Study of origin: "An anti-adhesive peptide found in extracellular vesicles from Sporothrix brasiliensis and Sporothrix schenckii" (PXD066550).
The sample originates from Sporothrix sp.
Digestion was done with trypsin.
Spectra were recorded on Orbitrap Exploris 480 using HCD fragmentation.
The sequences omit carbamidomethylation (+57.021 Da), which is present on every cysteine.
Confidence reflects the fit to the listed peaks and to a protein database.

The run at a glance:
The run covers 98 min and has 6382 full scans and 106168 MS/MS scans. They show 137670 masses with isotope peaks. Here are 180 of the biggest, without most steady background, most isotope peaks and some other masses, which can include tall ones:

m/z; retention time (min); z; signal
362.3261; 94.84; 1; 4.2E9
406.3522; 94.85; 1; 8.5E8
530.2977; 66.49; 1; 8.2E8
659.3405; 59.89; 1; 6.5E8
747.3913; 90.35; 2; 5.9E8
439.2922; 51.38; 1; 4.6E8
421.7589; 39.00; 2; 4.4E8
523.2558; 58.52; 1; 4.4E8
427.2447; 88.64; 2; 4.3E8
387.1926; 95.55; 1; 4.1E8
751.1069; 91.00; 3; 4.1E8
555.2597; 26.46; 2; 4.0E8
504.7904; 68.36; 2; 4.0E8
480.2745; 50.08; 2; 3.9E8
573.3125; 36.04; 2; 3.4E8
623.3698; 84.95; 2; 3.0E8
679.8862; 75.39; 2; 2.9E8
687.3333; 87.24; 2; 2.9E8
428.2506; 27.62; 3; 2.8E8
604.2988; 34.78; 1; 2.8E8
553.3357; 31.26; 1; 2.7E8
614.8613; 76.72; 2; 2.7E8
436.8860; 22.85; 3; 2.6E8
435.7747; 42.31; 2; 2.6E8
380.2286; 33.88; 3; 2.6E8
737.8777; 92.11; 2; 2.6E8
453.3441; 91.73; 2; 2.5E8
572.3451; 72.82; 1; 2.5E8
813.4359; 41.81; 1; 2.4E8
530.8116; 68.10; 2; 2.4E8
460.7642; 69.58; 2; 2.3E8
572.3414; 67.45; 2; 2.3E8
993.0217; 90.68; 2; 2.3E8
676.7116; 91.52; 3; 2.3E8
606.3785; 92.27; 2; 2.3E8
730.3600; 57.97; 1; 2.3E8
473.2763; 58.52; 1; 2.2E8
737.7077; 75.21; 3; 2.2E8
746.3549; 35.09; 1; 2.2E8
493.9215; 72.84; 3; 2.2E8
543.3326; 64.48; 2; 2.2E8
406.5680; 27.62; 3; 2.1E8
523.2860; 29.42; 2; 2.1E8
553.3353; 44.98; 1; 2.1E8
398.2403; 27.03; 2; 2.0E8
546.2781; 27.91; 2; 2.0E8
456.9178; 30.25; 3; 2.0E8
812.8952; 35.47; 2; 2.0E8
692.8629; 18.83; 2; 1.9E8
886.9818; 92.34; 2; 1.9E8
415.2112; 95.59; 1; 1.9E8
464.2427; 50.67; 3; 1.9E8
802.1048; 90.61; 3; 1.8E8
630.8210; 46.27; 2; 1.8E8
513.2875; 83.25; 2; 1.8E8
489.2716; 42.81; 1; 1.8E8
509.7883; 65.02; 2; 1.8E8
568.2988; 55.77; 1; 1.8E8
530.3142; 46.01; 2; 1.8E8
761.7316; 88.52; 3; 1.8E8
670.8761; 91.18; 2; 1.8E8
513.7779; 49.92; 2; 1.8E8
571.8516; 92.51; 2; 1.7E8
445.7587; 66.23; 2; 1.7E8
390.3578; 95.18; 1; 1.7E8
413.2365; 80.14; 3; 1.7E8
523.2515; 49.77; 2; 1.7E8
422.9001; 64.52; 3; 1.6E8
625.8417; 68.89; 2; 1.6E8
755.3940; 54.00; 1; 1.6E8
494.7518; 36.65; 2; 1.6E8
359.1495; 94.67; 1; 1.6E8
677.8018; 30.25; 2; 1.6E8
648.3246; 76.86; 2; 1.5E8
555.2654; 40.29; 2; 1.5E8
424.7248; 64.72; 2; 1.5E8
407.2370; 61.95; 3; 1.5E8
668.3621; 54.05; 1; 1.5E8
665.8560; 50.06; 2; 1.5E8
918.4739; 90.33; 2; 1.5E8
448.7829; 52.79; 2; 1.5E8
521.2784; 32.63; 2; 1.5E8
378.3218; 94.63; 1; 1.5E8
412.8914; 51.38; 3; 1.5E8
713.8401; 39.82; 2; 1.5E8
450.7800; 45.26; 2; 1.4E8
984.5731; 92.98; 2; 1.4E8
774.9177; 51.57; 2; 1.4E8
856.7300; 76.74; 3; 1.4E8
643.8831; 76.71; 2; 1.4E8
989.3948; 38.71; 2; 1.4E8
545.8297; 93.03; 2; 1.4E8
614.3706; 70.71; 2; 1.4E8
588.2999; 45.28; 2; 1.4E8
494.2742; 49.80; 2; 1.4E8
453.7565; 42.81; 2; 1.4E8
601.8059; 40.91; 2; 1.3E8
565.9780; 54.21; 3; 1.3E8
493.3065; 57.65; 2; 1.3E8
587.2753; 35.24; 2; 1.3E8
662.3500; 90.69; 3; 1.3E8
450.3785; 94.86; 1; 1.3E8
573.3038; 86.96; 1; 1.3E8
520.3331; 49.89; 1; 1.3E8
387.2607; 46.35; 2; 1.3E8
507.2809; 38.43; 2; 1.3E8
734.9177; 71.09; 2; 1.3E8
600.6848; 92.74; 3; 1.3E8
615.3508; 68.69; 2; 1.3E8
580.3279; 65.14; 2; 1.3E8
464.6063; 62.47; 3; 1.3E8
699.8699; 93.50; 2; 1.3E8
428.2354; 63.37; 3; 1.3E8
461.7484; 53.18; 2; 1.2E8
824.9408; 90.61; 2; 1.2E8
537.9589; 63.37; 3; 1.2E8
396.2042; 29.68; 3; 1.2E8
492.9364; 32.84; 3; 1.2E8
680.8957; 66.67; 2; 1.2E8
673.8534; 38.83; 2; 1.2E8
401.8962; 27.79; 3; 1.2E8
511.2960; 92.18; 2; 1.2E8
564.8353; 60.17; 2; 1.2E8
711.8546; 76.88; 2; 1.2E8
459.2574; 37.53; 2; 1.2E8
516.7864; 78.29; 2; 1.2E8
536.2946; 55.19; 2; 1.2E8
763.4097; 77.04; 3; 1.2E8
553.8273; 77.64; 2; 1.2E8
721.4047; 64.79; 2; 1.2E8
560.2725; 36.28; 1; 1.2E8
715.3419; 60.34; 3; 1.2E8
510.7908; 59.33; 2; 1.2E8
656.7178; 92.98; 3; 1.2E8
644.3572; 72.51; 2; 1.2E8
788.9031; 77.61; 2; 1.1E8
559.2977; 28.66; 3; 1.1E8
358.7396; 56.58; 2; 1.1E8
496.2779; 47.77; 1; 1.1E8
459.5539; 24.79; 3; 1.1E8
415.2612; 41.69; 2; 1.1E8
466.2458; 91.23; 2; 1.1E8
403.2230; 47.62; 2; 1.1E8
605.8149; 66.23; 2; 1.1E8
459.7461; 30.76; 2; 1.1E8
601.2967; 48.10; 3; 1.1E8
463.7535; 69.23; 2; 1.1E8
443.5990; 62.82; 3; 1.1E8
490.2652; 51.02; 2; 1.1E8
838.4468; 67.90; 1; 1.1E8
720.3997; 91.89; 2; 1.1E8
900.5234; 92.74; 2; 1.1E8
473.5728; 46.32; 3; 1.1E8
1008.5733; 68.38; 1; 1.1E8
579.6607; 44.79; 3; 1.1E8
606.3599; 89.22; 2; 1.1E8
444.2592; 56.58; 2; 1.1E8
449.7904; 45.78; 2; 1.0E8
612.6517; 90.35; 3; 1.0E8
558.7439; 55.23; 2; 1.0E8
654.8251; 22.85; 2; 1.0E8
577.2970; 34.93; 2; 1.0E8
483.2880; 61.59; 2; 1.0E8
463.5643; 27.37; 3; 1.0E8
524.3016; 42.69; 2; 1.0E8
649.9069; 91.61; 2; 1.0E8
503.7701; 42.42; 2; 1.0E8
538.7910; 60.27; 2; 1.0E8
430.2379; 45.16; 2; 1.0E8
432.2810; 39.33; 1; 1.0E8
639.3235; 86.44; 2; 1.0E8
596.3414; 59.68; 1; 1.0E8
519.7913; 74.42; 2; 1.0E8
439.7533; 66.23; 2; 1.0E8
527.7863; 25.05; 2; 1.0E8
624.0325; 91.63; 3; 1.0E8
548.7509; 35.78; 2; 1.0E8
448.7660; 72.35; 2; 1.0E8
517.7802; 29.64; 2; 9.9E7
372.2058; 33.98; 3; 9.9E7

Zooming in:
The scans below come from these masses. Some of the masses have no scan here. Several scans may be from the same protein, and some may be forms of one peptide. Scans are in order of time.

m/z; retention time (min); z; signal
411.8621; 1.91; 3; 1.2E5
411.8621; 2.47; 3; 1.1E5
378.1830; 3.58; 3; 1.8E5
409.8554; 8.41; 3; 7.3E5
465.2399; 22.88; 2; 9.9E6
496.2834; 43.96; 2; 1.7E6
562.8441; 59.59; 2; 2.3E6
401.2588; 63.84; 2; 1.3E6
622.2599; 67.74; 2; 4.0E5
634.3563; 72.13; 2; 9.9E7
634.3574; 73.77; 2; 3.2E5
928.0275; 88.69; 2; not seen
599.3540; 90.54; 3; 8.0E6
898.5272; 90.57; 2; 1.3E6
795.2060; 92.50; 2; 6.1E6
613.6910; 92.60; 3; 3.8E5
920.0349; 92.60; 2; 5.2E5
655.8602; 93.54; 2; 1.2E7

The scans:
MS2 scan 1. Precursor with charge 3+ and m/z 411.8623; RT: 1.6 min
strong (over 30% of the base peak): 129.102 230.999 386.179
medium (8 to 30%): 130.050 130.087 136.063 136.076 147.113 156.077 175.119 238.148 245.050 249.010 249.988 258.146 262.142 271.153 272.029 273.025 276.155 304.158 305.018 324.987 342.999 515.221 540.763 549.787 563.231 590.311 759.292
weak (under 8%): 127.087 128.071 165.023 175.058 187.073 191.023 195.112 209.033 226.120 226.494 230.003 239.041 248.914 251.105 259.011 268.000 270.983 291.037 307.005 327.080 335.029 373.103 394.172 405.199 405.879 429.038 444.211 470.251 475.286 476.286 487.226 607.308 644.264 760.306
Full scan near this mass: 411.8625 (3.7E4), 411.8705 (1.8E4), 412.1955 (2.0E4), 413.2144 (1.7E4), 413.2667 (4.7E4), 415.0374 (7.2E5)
First choice: RNDEEDAKEK (99%)
From: 60S ribosomal protein L31B (RPL31B, A0ABP0DLF2, Sporothrix epigloea)
Fragment assignments: 129.10 = y1-18 | 130.09 = y1-17 | 147.11 = y1 | 238.15 = y4^2 | 258.15 = y2-18 | 271.15 = b2 | 276.16 = y2 | 386.18 = b3 | 444.21 = EDAK internal | 475.29 = y4 | 487.23 = a4 | 515.22 = b4 | 590.31 = y5 | 644.26 = b5 | 759.29 = b6

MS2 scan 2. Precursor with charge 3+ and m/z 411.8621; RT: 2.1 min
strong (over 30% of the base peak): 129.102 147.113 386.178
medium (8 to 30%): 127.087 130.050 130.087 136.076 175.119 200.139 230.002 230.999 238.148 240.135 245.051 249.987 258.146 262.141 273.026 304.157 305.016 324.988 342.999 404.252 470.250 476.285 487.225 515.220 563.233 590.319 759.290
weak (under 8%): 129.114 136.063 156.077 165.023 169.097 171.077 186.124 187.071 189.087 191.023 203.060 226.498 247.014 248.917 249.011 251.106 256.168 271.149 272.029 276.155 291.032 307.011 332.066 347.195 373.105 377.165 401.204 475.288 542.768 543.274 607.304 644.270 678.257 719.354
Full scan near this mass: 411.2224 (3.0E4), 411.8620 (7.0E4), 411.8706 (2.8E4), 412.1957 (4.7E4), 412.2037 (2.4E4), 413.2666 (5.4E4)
The same precursor as scan 1. Recurring here: that scan's b4, b5, b6, y1, y2, y4, y4^2 and y5.
First choice: RNDEEDAKEK (99%)
From: 60S ribosomal protein L31B (RPL31B, A0ABP0DLF2, Sporothrix epigloea)
Fragment assignments: 129.10 = y1-18 | 129.11 = a1 | 130.09 = y1-17 | 147.11 = y1 | 238.15 = y4^2 | 258.15 = y2-18 | 271.15 = b2 | 276.16 = y2 | 386.18 = b3 | 404.25 = y3 | 475.29 = y4 | 487.23 = a4 | 515.22 = b4 | 590.32 = y5 | 644.27 = b5 | 719.35 = y6 | 759.29 = b6

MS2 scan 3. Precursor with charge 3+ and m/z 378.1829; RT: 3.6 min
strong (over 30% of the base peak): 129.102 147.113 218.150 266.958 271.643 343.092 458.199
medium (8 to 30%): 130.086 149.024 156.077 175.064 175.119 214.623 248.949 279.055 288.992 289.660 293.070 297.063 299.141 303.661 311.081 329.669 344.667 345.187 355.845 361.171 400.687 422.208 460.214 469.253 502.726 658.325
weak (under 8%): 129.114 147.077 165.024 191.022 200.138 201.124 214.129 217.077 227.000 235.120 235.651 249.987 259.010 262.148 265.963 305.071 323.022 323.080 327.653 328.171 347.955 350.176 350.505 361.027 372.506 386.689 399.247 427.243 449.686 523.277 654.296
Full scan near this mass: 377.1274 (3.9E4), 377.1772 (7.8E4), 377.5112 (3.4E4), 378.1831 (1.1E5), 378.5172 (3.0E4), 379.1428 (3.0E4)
First choice: RRNDEEDAK (98%)
From: 60S ribosomal protein L31B (RPL31B, A0ABP0DLF2, Sporothrix epigloea)
Fragment assignments: 129.10 = y1-18 | 129.11 = a1 | 130.09 = y1-17 | 147.11 = y1 | 200.14 = y2-18 | 201.12 = y2-17 | 214.13 = b3^2 | 218.15 = y2 | 271.64 = b4^2 | 327.65 = b5-17^2 | 372.51 = precursor-17^3 | 400.69 = b6^2 | 449.69 = b7-17^2 | 458.20 = b7^2 | 654.30 = b5-17

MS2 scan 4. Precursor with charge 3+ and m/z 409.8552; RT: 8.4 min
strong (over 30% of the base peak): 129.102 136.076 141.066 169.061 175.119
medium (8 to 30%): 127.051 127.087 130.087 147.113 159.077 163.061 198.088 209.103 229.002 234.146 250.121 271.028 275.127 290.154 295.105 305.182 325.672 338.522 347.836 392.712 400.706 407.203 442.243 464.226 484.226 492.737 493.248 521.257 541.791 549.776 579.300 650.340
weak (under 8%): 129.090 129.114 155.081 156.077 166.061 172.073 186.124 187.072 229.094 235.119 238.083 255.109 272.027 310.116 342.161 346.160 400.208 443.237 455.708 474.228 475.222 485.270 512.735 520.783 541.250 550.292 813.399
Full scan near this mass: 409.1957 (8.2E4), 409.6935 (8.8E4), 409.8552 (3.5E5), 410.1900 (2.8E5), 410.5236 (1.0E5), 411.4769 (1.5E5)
First choice: EGGGNYAHHASK (99%)
From: Oxidoreductase (SEUCBS140593_001531, A0ABP0AZ18, Sporothrix eucalyptigena)
Fragment assignments: 129.10 = y1-18 | 130.09 = y1-17 | 136.08 = imm. Y | 147.11 = y1 | 159.08 = a2 | 169.06 = b2-18 | 172.07 = GGG internal | 187.07 = b2 | 229.09 = GGN internal | 234.15 = y2 | 290.15 = y5^2 | 305.18 = y3 | 325.67 = y6^2 | 346.16 = AHH internal | 347.84 = y10^3 | 407.20 = y7^2 | 442.24 = y4 | 455.71 = y8-17^2 | 464.23 = y8^2 | 484.23 = y9-17^2 | 492.74 = y9^2 | 512.74 = y10-17^2 | 541.25 = y11-17^2 | 579.30 = y5 | 650.34 = y6 | 813.40 = y7

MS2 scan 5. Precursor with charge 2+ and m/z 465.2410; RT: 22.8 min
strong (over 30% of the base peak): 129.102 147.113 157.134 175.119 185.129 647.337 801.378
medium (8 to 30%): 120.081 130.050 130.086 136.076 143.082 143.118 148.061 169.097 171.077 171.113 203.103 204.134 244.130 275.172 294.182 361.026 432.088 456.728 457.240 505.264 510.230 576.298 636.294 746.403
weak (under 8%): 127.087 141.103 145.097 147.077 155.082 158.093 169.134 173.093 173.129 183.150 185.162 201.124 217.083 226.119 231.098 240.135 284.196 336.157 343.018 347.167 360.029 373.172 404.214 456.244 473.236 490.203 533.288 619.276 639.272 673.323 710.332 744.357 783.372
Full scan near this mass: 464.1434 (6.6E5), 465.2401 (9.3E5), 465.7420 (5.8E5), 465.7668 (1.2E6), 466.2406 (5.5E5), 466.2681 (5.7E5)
First choice: KGDTAYFK (99%)
From: Heterokaryon incompatibility domain-containing protein (SEUCBS140593_007499, A0ABP0CDN9, Sporothrix eucalyptigena)
Fragment assignments: 120.08 = imm. F | 129.10 = y1-18 | 130.09 = y1-17 | 136.08 = imm. Y | 147.11 = y1 | 169.10 = b2-17 | 294.18 = y2 | 336.16 = TAY internal | 456.73 = precursor-17^2 | 457.24 = y3 | 473.24 = b5 | 619.28 = b6-17 | 636.29 = b6 | 744.36 = y6 | 783.37 = b7 | 801.38 = y7

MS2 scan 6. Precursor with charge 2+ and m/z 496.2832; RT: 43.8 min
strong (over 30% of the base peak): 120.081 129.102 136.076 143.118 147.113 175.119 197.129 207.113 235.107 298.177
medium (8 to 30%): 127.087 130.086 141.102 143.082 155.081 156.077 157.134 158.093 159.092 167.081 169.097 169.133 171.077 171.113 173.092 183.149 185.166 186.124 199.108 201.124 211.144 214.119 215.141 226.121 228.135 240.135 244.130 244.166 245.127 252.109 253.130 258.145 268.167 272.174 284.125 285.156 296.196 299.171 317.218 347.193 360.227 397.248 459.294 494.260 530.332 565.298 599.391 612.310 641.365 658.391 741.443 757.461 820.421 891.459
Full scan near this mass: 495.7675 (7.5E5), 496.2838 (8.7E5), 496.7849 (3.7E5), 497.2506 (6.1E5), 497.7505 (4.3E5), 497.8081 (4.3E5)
First choice: SFVQAVNVK (99%)
From: 60S ribosomal protein L31B (RPL31B, A0ABP0DLF2, Sporothrix epigloea)
Fragment assignments: 120.08 = imm. F | 129.10 = y1-18 | 130.09 = y1-17 | 147.11 = y1 | 207.11 = a2 | 235.11 = b2 | 285.16 = AVN internal | 299.17 = VQA internal | 360.23 = y3 | 459.29 = y4 | 530.33 = y5 | 641.37 = y6-17 | 658.39 = y6 | 757.46 = y7

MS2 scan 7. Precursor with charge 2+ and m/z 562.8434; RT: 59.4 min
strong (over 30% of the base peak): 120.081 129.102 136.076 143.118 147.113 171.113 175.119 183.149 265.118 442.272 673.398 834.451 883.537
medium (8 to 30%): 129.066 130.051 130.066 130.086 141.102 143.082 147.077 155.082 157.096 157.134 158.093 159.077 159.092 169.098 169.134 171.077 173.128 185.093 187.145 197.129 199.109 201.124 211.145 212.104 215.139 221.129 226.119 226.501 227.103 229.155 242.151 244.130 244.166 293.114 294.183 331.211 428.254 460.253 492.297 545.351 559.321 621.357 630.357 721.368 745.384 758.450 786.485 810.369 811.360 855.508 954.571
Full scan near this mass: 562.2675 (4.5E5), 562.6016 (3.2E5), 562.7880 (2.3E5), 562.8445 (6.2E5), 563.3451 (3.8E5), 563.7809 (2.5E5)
First choice: VAAPLQTLGVR (99%)
From: Protein BZZ1 (bzz1, A0ABP0BGY5, Sporothrix eucalyptigena)
Fragment assignments: 143.12 = a2 | 158.09 = y1-17 | 171.11 = b2 | 175.12 = y1 | 242.15 = b3 | 331.21 = y3 | 442.27 = y8^2 | 673.40 = y6 | 786.49 = y7 | 883.54 = y8 | 954.57 = y9

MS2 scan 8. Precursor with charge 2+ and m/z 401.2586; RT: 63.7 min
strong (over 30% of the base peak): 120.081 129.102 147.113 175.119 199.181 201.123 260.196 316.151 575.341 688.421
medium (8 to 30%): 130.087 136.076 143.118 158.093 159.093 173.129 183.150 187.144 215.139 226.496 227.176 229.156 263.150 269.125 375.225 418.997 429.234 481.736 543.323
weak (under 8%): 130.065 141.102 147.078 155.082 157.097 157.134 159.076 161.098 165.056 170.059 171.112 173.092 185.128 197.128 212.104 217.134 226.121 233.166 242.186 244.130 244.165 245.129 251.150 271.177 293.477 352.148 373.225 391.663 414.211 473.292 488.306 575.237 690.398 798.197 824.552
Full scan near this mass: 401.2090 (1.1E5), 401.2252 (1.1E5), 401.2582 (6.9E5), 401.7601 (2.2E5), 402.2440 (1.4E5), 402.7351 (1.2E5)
First choice: LLSLDLK (99%)
From: Oxidoreductase (SEUCBS140593_001531, A0ABP0AZ18, Sporothrix eucalyptigena)
Fragment assignments: 129.10 = y1-18 | 130.09 = y1-17 | 147.11 = y1 | 199.18 = a2 | 227.18 = b2 | 242.19 = y2-18 | 260.20 = y2 | 316.15 = SLD internal | 375.23 = y3 | 429.23 = LSLD internal | 488.31 = y4 | 575.34 = y5 | 688.42 = y6

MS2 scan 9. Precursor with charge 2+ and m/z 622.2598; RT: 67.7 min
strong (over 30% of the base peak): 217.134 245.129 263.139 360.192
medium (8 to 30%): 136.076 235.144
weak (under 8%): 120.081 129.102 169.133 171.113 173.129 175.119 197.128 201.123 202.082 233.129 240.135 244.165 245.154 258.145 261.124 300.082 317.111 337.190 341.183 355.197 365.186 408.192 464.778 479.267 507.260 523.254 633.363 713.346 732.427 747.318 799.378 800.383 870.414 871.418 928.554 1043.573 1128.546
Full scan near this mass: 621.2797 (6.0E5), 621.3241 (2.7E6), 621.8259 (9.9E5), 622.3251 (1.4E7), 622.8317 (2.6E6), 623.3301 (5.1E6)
First choice: YGFEYDYMR (90%)
From: Splicing factor (LUC7, A0ABP0E209, Sporothrix epigloea)
Fragment assignments: 120.08 = imm. F | 136.08 = imm. Y | 175.12 = y1 | 747.32 = y5

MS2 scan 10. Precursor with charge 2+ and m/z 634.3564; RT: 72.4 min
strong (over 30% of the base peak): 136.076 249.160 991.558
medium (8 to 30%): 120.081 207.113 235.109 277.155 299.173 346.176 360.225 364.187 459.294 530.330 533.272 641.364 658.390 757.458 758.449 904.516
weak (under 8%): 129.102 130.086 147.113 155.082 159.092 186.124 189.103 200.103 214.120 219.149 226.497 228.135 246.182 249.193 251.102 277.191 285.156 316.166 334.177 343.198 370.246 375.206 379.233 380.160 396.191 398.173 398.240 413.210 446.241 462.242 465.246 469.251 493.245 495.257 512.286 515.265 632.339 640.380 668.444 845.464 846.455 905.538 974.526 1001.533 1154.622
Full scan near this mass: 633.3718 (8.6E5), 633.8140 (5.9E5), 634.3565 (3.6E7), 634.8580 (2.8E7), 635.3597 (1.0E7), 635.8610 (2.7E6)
Against scan 6, the neutral mass is about 276.15 Da heavier. Recurring here: that scan's y1, y3, y4, y5, y6 and y7.
First choice: LYSFVQAVNVK (99%)
From: 60S ribosomal protein L31B (RPL31B, A0ABP0DLF2, Sporothrix epigloea)
Fragment assignments: 120.08 = imm. F | 129.10 = y1-18 | 130.09 = y1-17 | 136.08 = imm. Y | 147.11 = y1 | 186.12 = VN-28 internal | 200.10 = QA internal | 207.11 = SF-28 internal | 214.12 = VN internal | 228.14 = VQ internal | 235.11 = SF internal | 246.18 = y2 | 249.16 = a2 | 251.10 = YS internal | 277.16 = b2 | 285.16 = AVN internal | 299.17 = VQA internal | 316.17 = SFV-18 internal | 334.18 = SFV internal | 343.20 = y3-17 | 346.18 = b3-18 | 360.23 = y3 | 364.19 = b3 | 375.21 = FVQ internal | 379.23 = y7^2 | 380.16 = YSF-18 internal | 398.17 = YSF internal | 398.24 = VQAV internal | 446.24 = FVQA internal | 459.29 = y4 | 493.25 = b4-18 | 530.33 = y5 | 641.36 = y6-17 | 658.39 = y6 | 757.46 = y7 | 974.53 = y9-17 | 991.56 = y9 | 1154.62 = y10

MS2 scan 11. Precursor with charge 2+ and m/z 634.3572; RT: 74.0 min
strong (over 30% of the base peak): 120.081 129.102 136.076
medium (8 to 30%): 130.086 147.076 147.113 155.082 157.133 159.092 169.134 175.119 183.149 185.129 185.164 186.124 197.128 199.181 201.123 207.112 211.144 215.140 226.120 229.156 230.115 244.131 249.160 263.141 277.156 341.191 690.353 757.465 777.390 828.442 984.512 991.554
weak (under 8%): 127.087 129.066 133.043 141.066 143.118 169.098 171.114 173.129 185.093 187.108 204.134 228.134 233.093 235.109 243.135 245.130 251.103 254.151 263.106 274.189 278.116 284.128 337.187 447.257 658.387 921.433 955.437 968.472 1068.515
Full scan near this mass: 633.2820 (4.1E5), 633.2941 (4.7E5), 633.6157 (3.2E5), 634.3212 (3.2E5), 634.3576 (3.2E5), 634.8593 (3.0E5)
The same precursor as scan 10, but 2 min later. Recurring here: that scan's b2, y1, y6, y7 and y9.
First choice: LYSFVQAVNVK (90%)
From: 60S ribosomal protein L31B (RPL31B, A0ABP0DLF2, Sporothrix epigloea)
Fragment assignments: 120.08 = imm. F | 129.10 = y1-18 | 130.09 = y1-17 | 136.08 = imm. Y | 147.11 = y1 | 229.16 = y2-17 | 249.16 = a2 | 277.16 = b2 | 658.39 = y6 | 757.47 = y7 | 991.55 = y9

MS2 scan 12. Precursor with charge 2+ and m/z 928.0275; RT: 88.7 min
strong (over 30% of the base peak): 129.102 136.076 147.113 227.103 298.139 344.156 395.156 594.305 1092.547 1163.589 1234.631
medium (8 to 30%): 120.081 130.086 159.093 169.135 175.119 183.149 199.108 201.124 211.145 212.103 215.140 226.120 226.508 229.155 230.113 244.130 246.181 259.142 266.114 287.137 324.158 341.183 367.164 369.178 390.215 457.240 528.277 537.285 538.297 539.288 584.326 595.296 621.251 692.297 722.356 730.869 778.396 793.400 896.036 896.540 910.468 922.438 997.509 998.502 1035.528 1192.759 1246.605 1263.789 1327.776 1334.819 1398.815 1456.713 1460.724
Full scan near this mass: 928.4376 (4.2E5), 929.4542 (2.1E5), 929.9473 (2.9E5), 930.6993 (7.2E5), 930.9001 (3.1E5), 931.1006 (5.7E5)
First choice: [Carbamyl]-SGVGIAAM[Oxidation]GVLRPDLIVK (40%)
From: V-type proton ATPase proteolipid subunit (CUP5, A0ABP0AQ02, Sporothrix eucalyptigena), if the peptide is right
Fragment assignments: 129.10 = y1-18 | 130.09 = y1-17 | 147.11 = y1 | 229.16 = y2-17 | 246.18 = y2 | 259.14 = a3 | 287.14 = b3 | 344.16 = b4 | 457.24 = b5 | 528.28 = b6 | 997.51 = b11-18 | 1327.78 = y12 | 1334.82 = y13-64 | 1398.82 = y13

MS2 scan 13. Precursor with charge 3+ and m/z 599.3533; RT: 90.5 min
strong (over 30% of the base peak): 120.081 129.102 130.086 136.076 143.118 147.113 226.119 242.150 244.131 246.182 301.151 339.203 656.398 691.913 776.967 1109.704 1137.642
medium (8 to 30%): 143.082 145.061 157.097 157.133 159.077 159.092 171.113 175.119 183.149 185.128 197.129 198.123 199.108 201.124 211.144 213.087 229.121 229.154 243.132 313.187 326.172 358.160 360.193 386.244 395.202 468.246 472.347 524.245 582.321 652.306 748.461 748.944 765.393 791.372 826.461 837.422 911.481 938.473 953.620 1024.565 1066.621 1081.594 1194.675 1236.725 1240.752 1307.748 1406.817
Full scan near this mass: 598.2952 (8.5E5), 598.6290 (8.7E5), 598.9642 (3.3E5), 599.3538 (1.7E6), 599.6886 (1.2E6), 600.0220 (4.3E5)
First choice: SGVGIAAMGVLRPDLIVK (99%)
From: V-type proton ATPase proteolipid subunit (CUP5, A0ABP0AQ02, Sporothrix eucalyptigena)
Fragment assignments: 129.10 = y1-18 | 130.09 = y1-17 | 145.06 = b2 | 147.11 = y1 | 226.12 = b3-18 | 229.15 = y2-17 | 242.15 = GIA internal | 244.13 = b3 | 246.18 = y2 | 301.15 = b4 | 313.19 = GIAA internal | 326.17 = PDL internal | 472.35 = y4 | 656.40 = y12^2 | 691.91 = y13^2 | 748.46 = y14^2 | 776.97 = y15^2 | 953.62 = y8 | 1109.70 = y10 | 1240.75 = y11

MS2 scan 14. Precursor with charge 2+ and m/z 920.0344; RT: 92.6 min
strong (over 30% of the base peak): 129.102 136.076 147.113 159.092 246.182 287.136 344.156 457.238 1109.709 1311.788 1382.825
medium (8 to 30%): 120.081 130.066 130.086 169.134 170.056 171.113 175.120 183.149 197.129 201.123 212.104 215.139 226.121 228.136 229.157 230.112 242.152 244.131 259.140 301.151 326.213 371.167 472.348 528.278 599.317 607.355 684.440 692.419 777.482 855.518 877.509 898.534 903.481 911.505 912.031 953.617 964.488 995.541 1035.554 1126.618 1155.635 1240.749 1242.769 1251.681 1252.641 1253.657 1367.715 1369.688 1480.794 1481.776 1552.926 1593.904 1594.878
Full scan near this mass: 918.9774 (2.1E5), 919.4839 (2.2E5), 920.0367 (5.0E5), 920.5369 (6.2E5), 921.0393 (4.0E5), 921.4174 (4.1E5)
Compared with scan 13, this peptide measures about 43.02 Da heavier. The peaks in common include scan 13's y1, y2, y4, y8, y10 and y11.
First choice: [Carbamyl]-SGVGIAAMGVLRPDLIVK (90%)
From: V-type proton ATPase proteolipid subunit (CUP5, A0ABP0AQ02, Sporothrix eucalyptigena)
Fragment assignments: 129.10 = y1-18 | 130.09 = y1-17 | 147.11 = y1 | 170.06 = b2-18 | 171.11 = GI internal | 229.16 = y2-17 | 242.15 = GIA internal | 246.18 = y2 | 259.14 = a3 | 287.14 = b3 | 344.16 = b4 | 457.24 = b5 | 472.35 = y4 | 528.28 = b6 | 599.32 = b7 | 953.62 = y8 | 1109.71 = y10 | 1155.64 = b12 | 1240.75 = y11 | 1311.79 = y12 | 1367.72 = b14 | 1382.83 = y13 | 1480.79 = b15 | 1552.93 = y15

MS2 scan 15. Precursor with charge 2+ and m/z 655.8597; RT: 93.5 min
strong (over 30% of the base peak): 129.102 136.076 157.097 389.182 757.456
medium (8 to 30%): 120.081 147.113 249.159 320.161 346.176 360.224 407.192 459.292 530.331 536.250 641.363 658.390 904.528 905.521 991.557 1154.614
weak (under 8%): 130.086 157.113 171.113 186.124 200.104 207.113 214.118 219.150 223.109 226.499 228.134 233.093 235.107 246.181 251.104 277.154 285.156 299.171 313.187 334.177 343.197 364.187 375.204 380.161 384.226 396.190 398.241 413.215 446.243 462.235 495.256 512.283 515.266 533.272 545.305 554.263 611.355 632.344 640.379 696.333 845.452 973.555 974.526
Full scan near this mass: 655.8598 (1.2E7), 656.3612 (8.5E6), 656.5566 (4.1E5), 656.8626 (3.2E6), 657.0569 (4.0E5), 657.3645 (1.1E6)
Relative to scan 11, the neutral mass is about 43.00 Da heavier. Recurring here: scan 11's y1, y6, y7 and y9. Moved by the same mass: scan 11's b2 to 320.16.
First choice: [Carbamyl]-LYSFVQAVNVK (85%)
From: 60S ribosomal protein L31B (RPL31B, A0ABP0DLF2, Sporothrix epigloea)
Fragment assignments: 120.08 = imm. F | 129.10 = a1 | 130.09 = y1-17 | 136.08 = imm. Y | 147.11 = y1 | 157.10 = b1 | 171.11 = AV internal | 186.12 = VN-28 internal | 200.10 = QA internal | 207.11 = SF-28 internal | 214.12 = VN internal | 223.11 = YS-28 internal | 228.13 = VQ internal | 233.09 = YS-18 internal | 235.11 = SF internal | 246.18 = y2 | 251.10 = YS internal | 285.16 = AVN internal | 299.17 = VQA internal | 313.19 = VNV internal | 320.16 = b2 | 334.18 = SFV internal | 343.20 = y3-17 | 360.22 = y3 | 375.20 = FVQ internal | 384.23 = AVNV internal | 389.18 = b3-18 | 398.24 = VQAV internal | 407.19 = b3 | 413.22 = QAVN internal | 446.24 = FVQA internal | 459.29 = y4 | 462.24 = SFVQ internal | 530.33 = y5 | 536.25 = b4-18 | 554.26 = b4 | 641.36 = y6-17 | 658.39 = y6 | 757.46 = y7 | 904.53 = y8 | 973.56 = y9-18 | 974.53 = y9-17 | 991.56 = y9 | 1154.61 = y10

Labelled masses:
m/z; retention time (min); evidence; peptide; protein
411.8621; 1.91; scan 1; RNDEEDAKEK; RPL31B
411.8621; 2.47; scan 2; RNDEEDAKEK; RPL31B
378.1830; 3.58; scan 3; RRNDEEDAK; RPL31B
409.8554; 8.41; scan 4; EGGGNYAHHASK; Oxidoreductase (A0ABP0AZ18)
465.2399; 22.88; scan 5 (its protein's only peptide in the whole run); KGDTAYFK; Heterokaryon incompatibility domain-containing protein (A0ABP0CDN9) (rests on one peptide)
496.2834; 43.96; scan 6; SFVQAVNVK; RPL31B
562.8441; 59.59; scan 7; VAAPLQTLGVR; bzz1
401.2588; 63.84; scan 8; LLSLDLK; Oxidoreductase (A0ABP0AZ18)
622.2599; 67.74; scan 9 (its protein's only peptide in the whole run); YGFEYDYMR; LUC7 (rests on one peptide)
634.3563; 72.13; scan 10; LYSFVQAVNVK; RPL31B
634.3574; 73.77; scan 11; LYSFVQAVNVK; RPL31B
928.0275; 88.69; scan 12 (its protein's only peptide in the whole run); [Carbamyl]-SGVGIAAM[Oxidation]GVLRPDLIVK (only a guess); CUP5, if the peptide is right (rests on one peptide)
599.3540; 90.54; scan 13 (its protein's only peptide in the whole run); SGVGIAAMGVLRPDLIVK; CUP5 (rests on one peptide)
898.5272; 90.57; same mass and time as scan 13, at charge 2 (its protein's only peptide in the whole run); SGVGIAAMGVLRPDLIVK; CUP5 (rests on one peptide)
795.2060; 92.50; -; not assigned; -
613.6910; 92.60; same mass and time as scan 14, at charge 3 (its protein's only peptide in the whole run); [Carbamyl]-SGVGIAAMGVLRPDLIVK; CUP5 (rests on one peptide)
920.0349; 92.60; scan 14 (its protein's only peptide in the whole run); [Carbamyl]-SGVGIAAMGVLRPDLIVK; CUP5 (rests on one peptide)
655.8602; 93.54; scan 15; [Carbamyl]-LYSFVQAVNVK; RPL31B

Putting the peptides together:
- Scans 1, 2, 3, 6, 10, 11 and 15: 4 peptides of 60S ribosomal protein L31B (RPL31B, A0ABP0DLF2, Sporothrix epigloea). These scans cover residues 90-111 of its 123 residues.
- Scans 4 and 8: 2 peptides of Oxidoreductase (SEUCBS140593_001531, A0ABP0AZ18, Sporothrix eucalyptigena). These scans cover residues 146-157 and 166-172 of its 258 residues.